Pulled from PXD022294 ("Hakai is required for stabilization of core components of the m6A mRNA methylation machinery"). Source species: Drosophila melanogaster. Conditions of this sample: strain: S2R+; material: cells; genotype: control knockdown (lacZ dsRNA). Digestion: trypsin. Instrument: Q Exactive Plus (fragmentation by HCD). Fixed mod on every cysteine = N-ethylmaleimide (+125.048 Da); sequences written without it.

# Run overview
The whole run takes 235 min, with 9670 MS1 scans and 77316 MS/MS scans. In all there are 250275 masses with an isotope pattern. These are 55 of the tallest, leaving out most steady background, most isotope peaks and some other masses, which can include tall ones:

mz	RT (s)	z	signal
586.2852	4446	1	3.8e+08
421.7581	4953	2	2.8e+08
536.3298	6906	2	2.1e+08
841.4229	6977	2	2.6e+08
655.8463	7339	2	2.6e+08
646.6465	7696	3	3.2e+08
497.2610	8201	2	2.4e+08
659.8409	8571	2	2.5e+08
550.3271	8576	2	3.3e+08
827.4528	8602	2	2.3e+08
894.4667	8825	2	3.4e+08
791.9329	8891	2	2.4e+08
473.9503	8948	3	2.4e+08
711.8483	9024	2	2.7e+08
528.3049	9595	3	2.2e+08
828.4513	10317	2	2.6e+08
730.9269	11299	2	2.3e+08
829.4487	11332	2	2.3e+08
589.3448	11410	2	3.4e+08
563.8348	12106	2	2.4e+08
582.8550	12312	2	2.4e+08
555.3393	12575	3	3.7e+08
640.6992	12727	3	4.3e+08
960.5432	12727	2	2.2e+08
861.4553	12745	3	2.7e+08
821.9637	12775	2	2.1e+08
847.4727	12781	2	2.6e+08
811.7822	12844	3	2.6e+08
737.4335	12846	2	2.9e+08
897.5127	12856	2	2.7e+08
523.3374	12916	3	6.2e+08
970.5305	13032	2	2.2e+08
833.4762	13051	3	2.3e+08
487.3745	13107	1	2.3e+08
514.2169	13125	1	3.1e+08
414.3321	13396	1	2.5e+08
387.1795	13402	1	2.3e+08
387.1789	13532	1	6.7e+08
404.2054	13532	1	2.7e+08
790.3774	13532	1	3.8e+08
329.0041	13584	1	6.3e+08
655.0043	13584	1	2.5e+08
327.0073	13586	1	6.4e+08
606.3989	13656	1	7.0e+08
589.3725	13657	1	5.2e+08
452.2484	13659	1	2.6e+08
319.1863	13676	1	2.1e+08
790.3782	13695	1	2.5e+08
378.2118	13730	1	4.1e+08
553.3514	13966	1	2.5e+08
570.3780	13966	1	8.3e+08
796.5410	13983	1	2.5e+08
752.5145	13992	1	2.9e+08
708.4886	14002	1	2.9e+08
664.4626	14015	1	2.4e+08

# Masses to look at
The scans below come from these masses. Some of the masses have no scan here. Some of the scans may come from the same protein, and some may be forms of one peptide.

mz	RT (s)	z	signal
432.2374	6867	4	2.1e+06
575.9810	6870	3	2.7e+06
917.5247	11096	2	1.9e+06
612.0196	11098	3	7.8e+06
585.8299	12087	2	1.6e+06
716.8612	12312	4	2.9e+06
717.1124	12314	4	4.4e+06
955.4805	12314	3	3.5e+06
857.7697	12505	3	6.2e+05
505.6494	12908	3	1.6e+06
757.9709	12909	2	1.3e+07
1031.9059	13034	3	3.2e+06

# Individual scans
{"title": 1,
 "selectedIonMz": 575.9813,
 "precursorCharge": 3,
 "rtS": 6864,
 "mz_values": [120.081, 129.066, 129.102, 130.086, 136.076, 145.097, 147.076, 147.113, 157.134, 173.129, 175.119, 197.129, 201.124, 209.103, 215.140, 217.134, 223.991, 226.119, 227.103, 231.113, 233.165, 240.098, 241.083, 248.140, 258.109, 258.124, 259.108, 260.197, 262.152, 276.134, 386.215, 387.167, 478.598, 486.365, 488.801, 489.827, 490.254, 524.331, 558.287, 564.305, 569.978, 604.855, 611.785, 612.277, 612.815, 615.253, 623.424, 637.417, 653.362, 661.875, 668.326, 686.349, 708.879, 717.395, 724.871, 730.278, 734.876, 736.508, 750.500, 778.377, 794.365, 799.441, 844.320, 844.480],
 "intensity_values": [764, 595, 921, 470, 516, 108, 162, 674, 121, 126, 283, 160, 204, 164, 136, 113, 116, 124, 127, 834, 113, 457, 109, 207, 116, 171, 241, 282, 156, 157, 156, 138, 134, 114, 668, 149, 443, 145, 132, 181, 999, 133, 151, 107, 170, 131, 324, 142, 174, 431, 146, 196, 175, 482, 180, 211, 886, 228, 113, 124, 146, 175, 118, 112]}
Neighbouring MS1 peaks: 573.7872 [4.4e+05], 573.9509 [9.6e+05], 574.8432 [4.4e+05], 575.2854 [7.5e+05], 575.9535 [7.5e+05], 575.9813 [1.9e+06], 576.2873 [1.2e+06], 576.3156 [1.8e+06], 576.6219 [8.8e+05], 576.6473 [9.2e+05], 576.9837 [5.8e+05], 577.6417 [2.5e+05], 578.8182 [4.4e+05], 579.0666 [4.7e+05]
Fragment annotation:
120.081: imm F
129.102: y1-H2O
130.086: y1-NH3
147.113: y1
248.140: a2
258.124: b2-H2O
259.108: b2-NH3
260.197: y2
276.134: b2
387.167: b3-NH3
486.365: y4
489.827: y8 2+
569.978: parent-H2O 3+
604.855: y10 2+
611.785: b10-H2O 2+
612.277: b10-NH3 2+
615.253: b5-H2O
623.424: y5
653.362: y11-NH3 2+
661.875: y11 2+
668.326: b11-H2O 2+
717.395: y12-NH3 2+
724.871: b12-H2O 2+
730.278: b6-H2O
736.508: y6
799.441: y13 2+
844.320: b7-H2O
Peptide: QFQNDDNKLHLLLK, probability 0.99

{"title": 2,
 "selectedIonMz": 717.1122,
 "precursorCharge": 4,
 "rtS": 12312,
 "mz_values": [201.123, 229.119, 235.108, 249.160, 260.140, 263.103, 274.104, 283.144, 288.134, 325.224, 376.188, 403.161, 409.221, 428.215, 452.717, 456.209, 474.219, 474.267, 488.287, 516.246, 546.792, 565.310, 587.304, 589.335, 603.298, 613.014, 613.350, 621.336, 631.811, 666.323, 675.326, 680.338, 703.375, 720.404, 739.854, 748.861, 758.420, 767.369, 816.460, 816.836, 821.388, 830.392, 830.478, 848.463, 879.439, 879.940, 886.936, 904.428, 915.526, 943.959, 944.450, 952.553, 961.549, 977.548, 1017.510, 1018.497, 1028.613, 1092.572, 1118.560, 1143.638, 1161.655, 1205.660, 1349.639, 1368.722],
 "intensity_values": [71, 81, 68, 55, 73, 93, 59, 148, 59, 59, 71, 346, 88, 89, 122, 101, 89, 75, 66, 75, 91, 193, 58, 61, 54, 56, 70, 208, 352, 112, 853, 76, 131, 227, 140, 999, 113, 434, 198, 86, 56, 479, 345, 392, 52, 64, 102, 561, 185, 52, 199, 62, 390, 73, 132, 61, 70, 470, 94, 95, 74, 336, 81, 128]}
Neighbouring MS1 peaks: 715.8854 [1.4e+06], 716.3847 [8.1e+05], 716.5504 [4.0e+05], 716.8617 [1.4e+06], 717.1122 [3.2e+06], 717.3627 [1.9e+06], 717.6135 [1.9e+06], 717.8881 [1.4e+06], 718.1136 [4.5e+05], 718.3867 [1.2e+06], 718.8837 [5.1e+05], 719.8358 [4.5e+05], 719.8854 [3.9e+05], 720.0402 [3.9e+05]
Fragment annotation:
201.123: internal DL-CO
229.119: internal DL
235.108: internal FS
263.103: internal FD
325.224: b3
376.188: internal LFD
409.221: y3
452.717: y8 2+
488.287: b4
546.792: b9 2+
565.310: y5
589.335: b5
603.298: y11 2+
631.811: y12 2+
666.323: y13-H2O 2+
675.326: y13 2+
680.338: y6
739.854: y14-H2O 2+
748.861: y14 2+
767.369: y7
821.388: y15-H2O 2+
830.392: y15 2+
830.478: b7
886.936: y16 2+
904.428: y8
944.450: y17 2+
977.548: b8
1017.510: y9
1092.572: b9
1118.560: y10
1205.660: b10
1349.639: y13
1368.722: b11
Peptide: KPVYTQLFDLYFSGSTIHSDGVYAR via the M+1 peak, probability 0.99

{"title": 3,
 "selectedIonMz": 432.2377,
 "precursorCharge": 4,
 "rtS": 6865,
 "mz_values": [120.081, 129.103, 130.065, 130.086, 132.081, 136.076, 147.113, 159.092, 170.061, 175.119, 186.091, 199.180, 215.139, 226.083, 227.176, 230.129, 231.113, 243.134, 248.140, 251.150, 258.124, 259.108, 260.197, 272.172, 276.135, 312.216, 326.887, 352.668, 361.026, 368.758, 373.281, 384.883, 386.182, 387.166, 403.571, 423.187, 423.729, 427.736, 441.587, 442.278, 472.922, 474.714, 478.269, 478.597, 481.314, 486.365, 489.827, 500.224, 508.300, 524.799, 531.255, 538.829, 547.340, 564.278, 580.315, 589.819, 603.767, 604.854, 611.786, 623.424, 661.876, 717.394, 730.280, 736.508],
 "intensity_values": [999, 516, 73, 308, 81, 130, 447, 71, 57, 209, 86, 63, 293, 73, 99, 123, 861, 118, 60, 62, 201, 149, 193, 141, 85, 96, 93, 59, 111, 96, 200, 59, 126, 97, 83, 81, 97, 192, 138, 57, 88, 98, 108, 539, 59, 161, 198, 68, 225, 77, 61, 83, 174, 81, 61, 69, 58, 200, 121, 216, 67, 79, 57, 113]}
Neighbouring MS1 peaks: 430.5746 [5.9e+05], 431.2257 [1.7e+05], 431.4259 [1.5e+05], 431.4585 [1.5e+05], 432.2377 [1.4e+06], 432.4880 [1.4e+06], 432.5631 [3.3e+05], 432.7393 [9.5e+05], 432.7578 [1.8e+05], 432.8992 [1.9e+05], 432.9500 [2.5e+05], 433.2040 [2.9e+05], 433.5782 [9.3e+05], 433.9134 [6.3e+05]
Same neutral mass as scan 1, at another charge and at about the same time. Recurring here: scan 1's y1, y2, y4, y5, y6, y8 2+, y10 2+ and y11 2+.
Fragment annotation:
120.081: imm F
129.103: y1-H2O
130.086: y1-NH3
147.113: y1
199.180: internal LL-CO
227.176: internal LL
248.140: a2
251.150: internal LH
258.124: b2-H2O
259.108: b2-NH3
260.197: y2
276.135: b2
312.216: y5 2+
326.887: y8 3+
368.758: y6 2+
373.281: y3
386.182: b3-H2O
387.166: b3-NH3
403.571: y10 3+
427.736: parent-H2O 4+
441.587: y11 3+
481.314: y8-NH3 2+
486.365: y4
489.827: y8 2+
500.224: b4-H2O
538.829: y9-NH3 2+
547.340: y9 2+
604.854: y10 2+
611.786: b10-H2O 2+
623.424: y5
661.876: y11 2+
717.394: y12-NH3 2+
730.280: b6-H2O
736.508: y6
Peptide: QFQNDDNKLHLLLK, probability 0.99

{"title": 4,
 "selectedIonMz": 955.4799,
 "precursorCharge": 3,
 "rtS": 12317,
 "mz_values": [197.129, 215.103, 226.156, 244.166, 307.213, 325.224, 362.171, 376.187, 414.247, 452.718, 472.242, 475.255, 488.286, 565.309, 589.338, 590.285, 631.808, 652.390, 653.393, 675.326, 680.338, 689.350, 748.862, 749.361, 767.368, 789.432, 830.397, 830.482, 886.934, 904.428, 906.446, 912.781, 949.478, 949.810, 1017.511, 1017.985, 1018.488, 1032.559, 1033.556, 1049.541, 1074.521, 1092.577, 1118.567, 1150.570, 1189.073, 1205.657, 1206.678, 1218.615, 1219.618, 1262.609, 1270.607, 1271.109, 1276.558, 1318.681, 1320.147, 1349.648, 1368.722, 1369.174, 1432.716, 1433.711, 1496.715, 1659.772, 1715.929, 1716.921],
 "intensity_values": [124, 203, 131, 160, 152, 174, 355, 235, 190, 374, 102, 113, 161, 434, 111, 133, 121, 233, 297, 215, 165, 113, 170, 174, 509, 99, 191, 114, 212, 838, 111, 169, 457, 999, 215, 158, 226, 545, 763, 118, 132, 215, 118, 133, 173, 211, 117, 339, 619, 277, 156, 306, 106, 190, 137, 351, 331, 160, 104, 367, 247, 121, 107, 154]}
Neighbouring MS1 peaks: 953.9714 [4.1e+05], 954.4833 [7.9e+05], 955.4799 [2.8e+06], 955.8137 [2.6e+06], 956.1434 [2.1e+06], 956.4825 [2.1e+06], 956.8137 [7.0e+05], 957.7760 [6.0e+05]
Fragment annotation:
197.129: internal PV
226.156: b2
307.213: b3-H2O
325.224: b3
376.187: internal LFD
452.718: y8 2+
488.286: b4
565.309: y5
589.338: b5
631.808: y12 2+
675.326: y13 2+
680.338: y6
748.862: y14 2+
749.361: y7-H2O
767.368: y7
830.397: y15 2+
830.482: b7
886.934: y16 2+
904.428: y8
912.781: y24 3+
949.478: parent-H2O 3+
949.810: parent-NH3 3+
1017.511: y9
1017.985: y18 2+
1018.488: y18 2+ M+1
1049.541: b18 2+
1074.521: y19 2+
1092.577: b9
1118.567: y10
1150.570: b20 2+
1189.073: y21 2+
1205.657: b10
1219.618: b22-H2O 2+
1262.609: y12
1270.607: y22 2+
1271.109: y22 2+ M+1
1320.147: y23 2+
1349.648: y13
1368.722: b11
1496.715: y14
1659.772: y15
Peptide: KPVYTQLFDLYFSGSTIHSDGVYAR, probability 0.98
Apparently also in the isolation window: DVFIDVGEPFGTDVIQR/2 at m/z 953.98, with b2 215.103, b3 362.171, b4 475.255, b5 590.285, b6 689.350, y11 1218.615, y13 1432.716

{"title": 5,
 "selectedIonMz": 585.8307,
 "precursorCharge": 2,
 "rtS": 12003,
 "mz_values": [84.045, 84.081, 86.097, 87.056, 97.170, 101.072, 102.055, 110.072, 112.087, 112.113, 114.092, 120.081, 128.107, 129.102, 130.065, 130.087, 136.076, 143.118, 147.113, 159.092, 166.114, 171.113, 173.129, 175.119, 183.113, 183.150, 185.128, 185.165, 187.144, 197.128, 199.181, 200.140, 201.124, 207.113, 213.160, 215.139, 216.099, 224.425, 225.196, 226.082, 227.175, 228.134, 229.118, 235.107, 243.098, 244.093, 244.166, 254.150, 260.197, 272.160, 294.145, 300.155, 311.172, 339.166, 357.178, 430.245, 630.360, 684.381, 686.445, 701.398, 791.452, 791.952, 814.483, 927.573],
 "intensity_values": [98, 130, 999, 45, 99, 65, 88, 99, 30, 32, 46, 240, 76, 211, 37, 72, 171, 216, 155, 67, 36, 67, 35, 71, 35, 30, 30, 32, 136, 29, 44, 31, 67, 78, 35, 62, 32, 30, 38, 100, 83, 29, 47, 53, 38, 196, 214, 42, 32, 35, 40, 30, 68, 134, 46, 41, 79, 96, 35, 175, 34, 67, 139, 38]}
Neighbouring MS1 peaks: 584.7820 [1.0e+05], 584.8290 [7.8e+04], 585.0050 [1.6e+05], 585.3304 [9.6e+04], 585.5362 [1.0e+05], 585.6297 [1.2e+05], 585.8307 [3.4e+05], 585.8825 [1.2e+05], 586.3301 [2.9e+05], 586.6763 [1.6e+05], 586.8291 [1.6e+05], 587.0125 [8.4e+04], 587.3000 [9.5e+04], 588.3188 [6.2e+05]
Fragment annotation:
84.045: imm E-H2O
84.081: imm K-NH3
86.097: imm L/I
87.056: imm N
102.055: a1
129.102: y1-H2O
130.087: y1-NH3
147.113: y1
159.092: imm W
173.129: internal SL-CO
183.113: internal SL-H2O
185.128: internal LA
199.181: internal IL-CO
200.140: internal NI-CO
201.124: internal SL
216.099: a2
226.082: b2-H2O
227.175: internal IL
228.134: internal NI
244.093: b2
244.166: y2
254.150: internal LAS-H2O
272.160: internal LAS
339.166: b3-H2O
357.178: b3
430.245: y3
630.360: y5
701.398: y6
814.483: y7
927.573: y8
Peptide: ENILASLWPK, probability 0.99

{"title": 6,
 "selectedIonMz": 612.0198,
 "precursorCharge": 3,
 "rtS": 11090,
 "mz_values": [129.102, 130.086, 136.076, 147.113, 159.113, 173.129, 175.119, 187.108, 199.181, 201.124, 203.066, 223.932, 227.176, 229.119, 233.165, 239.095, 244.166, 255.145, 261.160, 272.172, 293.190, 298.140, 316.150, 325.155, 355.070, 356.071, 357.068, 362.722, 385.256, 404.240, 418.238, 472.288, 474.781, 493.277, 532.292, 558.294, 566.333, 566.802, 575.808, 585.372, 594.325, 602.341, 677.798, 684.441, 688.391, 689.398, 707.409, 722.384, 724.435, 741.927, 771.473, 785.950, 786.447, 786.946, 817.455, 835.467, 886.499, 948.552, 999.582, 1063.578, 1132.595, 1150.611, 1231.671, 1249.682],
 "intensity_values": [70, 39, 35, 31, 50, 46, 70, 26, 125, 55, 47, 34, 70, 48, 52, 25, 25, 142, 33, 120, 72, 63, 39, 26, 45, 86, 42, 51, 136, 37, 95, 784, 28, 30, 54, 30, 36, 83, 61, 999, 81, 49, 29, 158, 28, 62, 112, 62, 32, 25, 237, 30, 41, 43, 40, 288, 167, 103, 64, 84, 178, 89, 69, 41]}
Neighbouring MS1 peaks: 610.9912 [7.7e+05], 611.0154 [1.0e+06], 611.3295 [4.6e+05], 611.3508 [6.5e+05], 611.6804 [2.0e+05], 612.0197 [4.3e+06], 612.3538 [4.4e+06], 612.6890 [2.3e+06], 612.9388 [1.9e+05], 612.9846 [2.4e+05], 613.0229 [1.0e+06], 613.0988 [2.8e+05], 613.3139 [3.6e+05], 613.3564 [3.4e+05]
Fragment annotation:
159.113: internal SV-CO
173.129: internal IS-CO
175.119: y1
187.108: internal SV
199.181: a2
201.124: internal IS
203.066: internal DS
227.176: b2
229.119: internal LD
255.145: y2-NH3
272.172: y2
293.190: y5 2+
298.140: internal LDS-H2O
316.150: internal LDS
385.256: y3
418.238: b7 2+
472.288: y4
474.781: b8 2+
493.277: b4
532.292: b9 2+
566.333: a5
566.802: b10-H2O 2+
575.808: b10 2+
585.372: y5
594.325: b5
684.441: y6
689.398: b6-H2O
707.409: b6
771.473: y7
817.455: b7-H2O
835.467: b7
886.499: y8
948.552: b8
999.582: y9
1063.578: b9
1132.595: b10-H2O
1150.611: b10
1231.671: b11-H2O
1249.682: b11
Peptide: LLEHTLQLDSVISLPR, probability 0.99

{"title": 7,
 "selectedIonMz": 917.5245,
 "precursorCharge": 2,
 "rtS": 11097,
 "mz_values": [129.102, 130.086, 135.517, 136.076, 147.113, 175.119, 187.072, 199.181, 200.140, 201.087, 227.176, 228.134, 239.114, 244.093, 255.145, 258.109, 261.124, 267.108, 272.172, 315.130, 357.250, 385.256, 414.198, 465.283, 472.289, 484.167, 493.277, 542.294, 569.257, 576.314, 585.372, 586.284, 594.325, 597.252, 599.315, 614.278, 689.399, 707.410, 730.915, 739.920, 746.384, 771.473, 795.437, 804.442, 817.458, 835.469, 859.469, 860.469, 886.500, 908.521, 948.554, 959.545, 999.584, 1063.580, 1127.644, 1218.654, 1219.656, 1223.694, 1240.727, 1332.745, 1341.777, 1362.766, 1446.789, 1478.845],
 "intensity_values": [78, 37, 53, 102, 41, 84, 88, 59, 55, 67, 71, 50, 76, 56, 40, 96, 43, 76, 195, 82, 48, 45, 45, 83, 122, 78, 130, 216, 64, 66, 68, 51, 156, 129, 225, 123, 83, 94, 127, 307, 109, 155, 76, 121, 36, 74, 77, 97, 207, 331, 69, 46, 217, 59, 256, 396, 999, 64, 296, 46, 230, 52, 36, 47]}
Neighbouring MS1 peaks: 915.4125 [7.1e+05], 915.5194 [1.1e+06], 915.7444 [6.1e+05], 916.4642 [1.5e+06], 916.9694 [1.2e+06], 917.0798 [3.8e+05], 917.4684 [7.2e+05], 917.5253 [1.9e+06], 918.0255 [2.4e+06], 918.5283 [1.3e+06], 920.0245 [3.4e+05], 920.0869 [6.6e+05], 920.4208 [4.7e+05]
Same neutral mass as scan 6, in a different charge state and at about the same time. Recurring here: that scan's y1, y2, y3, y4, y5, y7, y8 and y9.
Fragment annotation:
175.119: y1
199.181: a2
227.176: b2
239.114: internal HT
255.145: y2-NH3
267.108: internal EH
272.172: y2
385.256: y3
465.283: a4
472.289: y4
493.277: b4
576.314: b5-H2O
585.372: y5
594.325: b5
689.399: b6-H2O
707.410: b6
730.915: y13-H2O 2+
739.920: y13 2+
771.473: y7
795.437: y14-H2O 2+
804.442: y14 2+
817.458: b7-H2O
835.469: b7
886.500: y8
908.521: parent-H2O 2+
948.554: b8
999.584: y9
1063.580: b9
1127.644: y10
1223.694: y11-NH3
1240.727: y11
1341.777: y12
1362.766: b12
1478.845: y13
Peptide: LLEHTLQLDSVISLPR, probability 0.99
Apparently also in the isolation window: GEAENIPYVLFGPPGSGK/2 at m/z 916.47, with y1 147.113, b2 187.072, b3 258.109, y6 542.294, y7 599.315, b6 614.278, y8 746.384, y9 859.469, y12 1218.654

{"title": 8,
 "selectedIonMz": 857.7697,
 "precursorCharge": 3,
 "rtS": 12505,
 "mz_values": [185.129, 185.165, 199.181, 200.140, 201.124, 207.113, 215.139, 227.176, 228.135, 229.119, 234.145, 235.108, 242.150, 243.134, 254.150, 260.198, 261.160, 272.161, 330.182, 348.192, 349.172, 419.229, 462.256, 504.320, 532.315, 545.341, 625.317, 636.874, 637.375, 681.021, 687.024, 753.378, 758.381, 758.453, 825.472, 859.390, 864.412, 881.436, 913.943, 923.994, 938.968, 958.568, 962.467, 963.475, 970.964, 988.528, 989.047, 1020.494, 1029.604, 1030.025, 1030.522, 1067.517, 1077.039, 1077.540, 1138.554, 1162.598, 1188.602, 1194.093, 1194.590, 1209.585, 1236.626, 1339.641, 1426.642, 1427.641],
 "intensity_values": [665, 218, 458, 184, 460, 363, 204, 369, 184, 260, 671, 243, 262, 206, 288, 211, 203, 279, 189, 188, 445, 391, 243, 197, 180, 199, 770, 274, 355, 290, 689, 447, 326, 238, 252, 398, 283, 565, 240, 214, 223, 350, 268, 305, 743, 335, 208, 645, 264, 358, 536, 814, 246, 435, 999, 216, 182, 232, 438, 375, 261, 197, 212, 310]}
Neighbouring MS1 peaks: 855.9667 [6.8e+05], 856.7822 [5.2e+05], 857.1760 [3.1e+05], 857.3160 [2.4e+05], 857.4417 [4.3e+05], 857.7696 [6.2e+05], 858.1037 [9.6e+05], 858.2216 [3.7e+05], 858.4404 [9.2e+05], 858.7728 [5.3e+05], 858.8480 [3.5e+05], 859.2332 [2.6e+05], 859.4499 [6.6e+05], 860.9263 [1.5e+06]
Fragment annotation:
185.129: b2
201.124: internal ID-CO
207.113: internal SF-CO
229.119: internal ID
234.145: y2
235.108: internal SF
254.150: b3-H2O
261.160: internal FL
272.161: b3
330.182: internal SFL-H2O
348.192: internal SFL
349.172: y3
419.229: b4
462.256: y4
504.320: a5
532.315: b5
625.317: y5
753.378: y6
864.412: y7-NH3
881.436: y7
913.943: y16 2+
938.968: y17-CH4SO 2+
970.964: y17 2+
1020.494: y18 2+
1067.517: y8
1077.039: y19 2+
1077.540: y19 2+ M+1
1138.554: y9
1194.093: y21 2+
1194.590: y21 2+ M+1
1209.585: y10
Peptide: LASFLVNGGKDM[Oxidation]LAAWQQYIDSK, probability 0.99

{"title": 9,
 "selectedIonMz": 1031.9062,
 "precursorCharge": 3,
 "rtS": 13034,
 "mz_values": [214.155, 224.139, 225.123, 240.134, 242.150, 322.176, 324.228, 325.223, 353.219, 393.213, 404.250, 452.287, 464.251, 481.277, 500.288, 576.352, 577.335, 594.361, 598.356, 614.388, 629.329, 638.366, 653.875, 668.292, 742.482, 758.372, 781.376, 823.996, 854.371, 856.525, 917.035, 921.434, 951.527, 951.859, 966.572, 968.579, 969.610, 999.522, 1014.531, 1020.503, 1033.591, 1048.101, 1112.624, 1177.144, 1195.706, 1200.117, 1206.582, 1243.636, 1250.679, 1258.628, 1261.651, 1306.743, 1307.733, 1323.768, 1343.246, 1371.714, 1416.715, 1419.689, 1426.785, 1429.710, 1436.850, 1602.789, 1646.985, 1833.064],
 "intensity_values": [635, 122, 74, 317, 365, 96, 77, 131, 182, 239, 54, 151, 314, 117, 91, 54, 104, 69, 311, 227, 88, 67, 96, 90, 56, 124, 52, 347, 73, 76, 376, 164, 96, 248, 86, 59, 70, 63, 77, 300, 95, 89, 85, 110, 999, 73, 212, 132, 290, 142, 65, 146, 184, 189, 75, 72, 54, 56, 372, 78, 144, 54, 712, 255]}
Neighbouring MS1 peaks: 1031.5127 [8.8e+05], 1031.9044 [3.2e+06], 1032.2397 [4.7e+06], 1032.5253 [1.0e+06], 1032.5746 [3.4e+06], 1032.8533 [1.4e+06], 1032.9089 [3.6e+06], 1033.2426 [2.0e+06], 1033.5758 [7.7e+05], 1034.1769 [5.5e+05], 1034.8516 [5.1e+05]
Fragment annotation:
214.155: a2
224.139: b2-H2O
225.123: b2-NH3
240.134: internal PAA
242.150: b2
322.176: b3-NH3
324.228: internal PLL
353.219: internal LPAA
393.213: b4-NH3
404.250: y4
452.287: internal PLLQ
464.251: b5-NH3
481.277: b5
500.288: internal PAAIF
576.352: b6-H2O
577.335: b6-NH3
594.361: b6
598.356: y11 2+
614.388: y6
629.329: internal PAAIFE
653.875: y12-NH3 2+
742.482: y7
823.996: y15 2+
856.525: y8
917.035: y16 2+
951.527: y25 3+
951.859: y25 3+ M+1
966.572: y17 2+
969.610: y9
999.522: b9
1048.101: y18 2+
1112.624: y19 2+
1177.144: y20 2+
1195.706: y11
1243.636: b11-H2O
1250.679: y21 2+
1261.651: b11
1306.743: y12-NH3
1323.768: y12
1426.785: y25 2+
1429.710: b12-H2O
1436.850: y13
1646.985: y15
1833.064: y16
Peptide: QLPAAIFEEYVWPLLQPELNKPLSGLK, probability 0.99

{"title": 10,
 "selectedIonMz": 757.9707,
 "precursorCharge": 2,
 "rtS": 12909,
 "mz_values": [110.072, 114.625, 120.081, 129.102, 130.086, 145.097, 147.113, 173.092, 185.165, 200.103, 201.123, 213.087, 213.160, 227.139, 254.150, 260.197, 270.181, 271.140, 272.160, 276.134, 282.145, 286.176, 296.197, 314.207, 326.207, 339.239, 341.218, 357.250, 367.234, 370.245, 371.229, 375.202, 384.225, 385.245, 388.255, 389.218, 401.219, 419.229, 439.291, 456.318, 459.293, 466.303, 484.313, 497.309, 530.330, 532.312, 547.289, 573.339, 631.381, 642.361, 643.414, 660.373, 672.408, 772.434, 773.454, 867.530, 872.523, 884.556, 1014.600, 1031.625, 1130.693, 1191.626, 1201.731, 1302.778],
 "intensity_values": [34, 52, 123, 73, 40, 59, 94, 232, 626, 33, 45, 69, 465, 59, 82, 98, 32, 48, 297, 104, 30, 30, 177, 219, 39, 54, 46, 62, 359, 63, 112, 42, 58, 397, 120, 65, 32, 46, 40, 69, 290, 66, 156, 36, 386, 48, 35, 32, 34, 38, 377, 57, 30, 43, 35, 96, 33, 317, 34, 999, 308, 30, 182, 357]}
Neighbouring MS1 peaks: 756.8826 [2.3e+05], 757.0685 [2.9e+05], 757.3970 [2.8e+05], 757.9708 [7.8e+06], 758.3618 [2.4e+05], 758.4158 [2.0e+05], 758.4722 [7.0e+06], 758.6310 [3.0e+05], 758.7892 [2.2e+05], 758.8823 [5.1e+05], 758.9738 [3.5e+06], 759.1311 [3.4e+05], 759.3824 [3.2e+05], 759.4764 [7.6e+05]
Fragment annotation:
120.081: imm F
129.102: y1-H2O
130.086: y1-NH3
145.097: internal TA-CO
147.113: y1
173.092: internal TA
185.165: a2
200.103: internal AQ
201.123: internal VT
213.160: b2
254.150: internal VTA-H2O
260.197: y2
271.140: internal AAQ
272.160: internal VTA
276.134: internal FQ
296.197: b3-H2O
314.207: b3
357.250: a4
367.234: b4-H2O
370.245: y3-H2O
371.229: y3-NH3
375.202: internal VFQ
384.225: internal LAAQ
385.245: b4
388.255: y3
389.218: internal FQI
419.229: internal TAVF
456.318: a5
459.293: y4
466.303: b5-H2O
484.313: b5
530.330: y5
631.381: b6
643.414: y6
867.530: y8-NH3
872.523: b8
884.556: y8
1014.600: y9-NH3
1031.625: y9
1130.693: y10
1201.731: y11
1302.778: y12
Peptide: LVTAVFQILAAQLK, probability 0.99

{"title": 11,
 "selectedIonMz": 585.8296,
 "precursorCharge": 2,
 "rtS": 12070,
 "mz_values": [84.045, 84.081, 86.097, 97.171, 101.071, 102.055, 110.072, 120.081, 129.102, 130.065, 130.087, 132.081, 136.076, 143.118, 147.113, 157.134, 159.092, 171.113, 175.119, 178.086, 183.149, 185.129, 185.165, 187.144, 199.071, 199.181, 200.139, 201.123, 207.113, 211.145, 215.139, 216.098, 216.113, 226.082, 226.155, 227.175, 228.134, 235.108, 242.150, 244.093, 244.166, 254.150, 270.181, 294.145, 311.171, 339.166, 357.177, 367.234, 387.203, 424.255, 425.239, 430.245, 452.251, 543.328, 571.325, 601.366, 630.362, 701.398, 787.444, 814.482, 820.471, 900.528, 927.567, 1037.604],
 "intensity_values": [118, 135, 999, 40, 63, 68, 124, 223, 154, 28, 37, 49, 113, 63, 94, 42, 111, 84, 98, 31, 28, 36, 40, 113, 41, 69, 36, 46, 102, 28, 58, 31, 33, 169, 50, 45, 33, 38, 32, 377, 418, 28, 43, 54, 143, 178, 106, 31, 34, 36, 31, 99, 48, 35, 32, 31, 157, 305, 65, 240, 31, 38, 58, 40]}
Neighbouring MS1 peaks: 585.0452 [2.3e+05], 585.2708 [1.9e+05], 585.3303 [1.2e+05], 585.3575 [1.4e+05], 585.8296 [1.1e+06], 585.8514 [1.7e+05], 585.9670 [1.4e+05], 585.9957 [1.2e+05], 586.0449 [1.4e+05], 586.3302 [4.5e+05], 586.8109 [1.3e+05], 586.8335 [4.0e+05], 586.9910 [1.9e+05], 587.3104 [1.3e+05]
The same precursor as scan 5. The peaks in common include scan 5's b3, y1, y2, y3, y5, y6, y7 and y8.
Fragment annotation:
84.045: imm E-H2O
84.081: imm K-NH3
86.097: imm L/I
102.055: a1
129.102: y1-H2O
130.087: y1-NH3
147.113: y1
157.134: internal LA-CO
159.092: imm W
185.129: internal LA
199.181: internal IL-CO
200.139: internal NI-CO
201.123: internal SL
216.098: a2
226.082: b2-H2O
226.155: y2-H2O
227.175: internal IL
228.134: internal NI
244.093: b2
244.166: y2
339.166: b3-H2O
357.177: b3
387.203: internal SLW
430.245: y3
452.251: b4-H2O
543.328: y4
630.362: y5
701.398: y6
814.482: y7
927.567: y8
Peptide: ENILASLWPK, probability 0.99

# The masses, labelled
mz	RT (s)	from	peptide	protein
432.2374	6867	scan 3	QFQNDDNKLHLLLK	Mybbp1A
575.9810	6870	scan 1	QFQNDDNKLHLLLK	Mybbp1A
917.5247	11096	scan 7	LLEHTLQLDSVISLPR	Mybbp1A
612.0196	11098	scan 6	LLEHTLQLDSVISLPR	Mybbp1A
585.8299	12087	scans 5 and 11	ENILASLWPK	Mybbp1A
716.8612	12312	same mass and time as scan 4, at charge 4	KPVYTQLFDLYFSGSTIHSDGVYAR	Mybbp1A
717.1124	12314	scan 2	KPVYTQLFDLYFSGSTIHSDGVYAR via the M+1 peak	Mybbp1A
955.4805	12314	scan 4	KPVYTQLFDLYFSGSTIHSDGVYAR	Mybbp1A
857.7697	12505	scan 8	LASFLVNGGKDM[Oxidation]LAAWQQYIDSK	Mybbp1A
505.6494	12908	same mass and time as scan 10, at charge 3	LVTAVFQILAAQLK	Mybbp1A
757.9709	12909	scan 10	LVTAVFQILAAQLK	Mybbp1A
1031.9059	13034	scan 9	QLPAAIFEEYVWPLLQPELNKPLSGLK	Mybbp1A

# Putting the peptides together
- Scans 1, 2, 3, 4, 5, 6, 7, 8, 9, 10 and 11: 7 peptides of Myb-binding protein 1A (Mybbp1A, Q9W5E4). These scans cover residues 200-213, 232-258, 279-336 and 419-448 of its 1133 residues.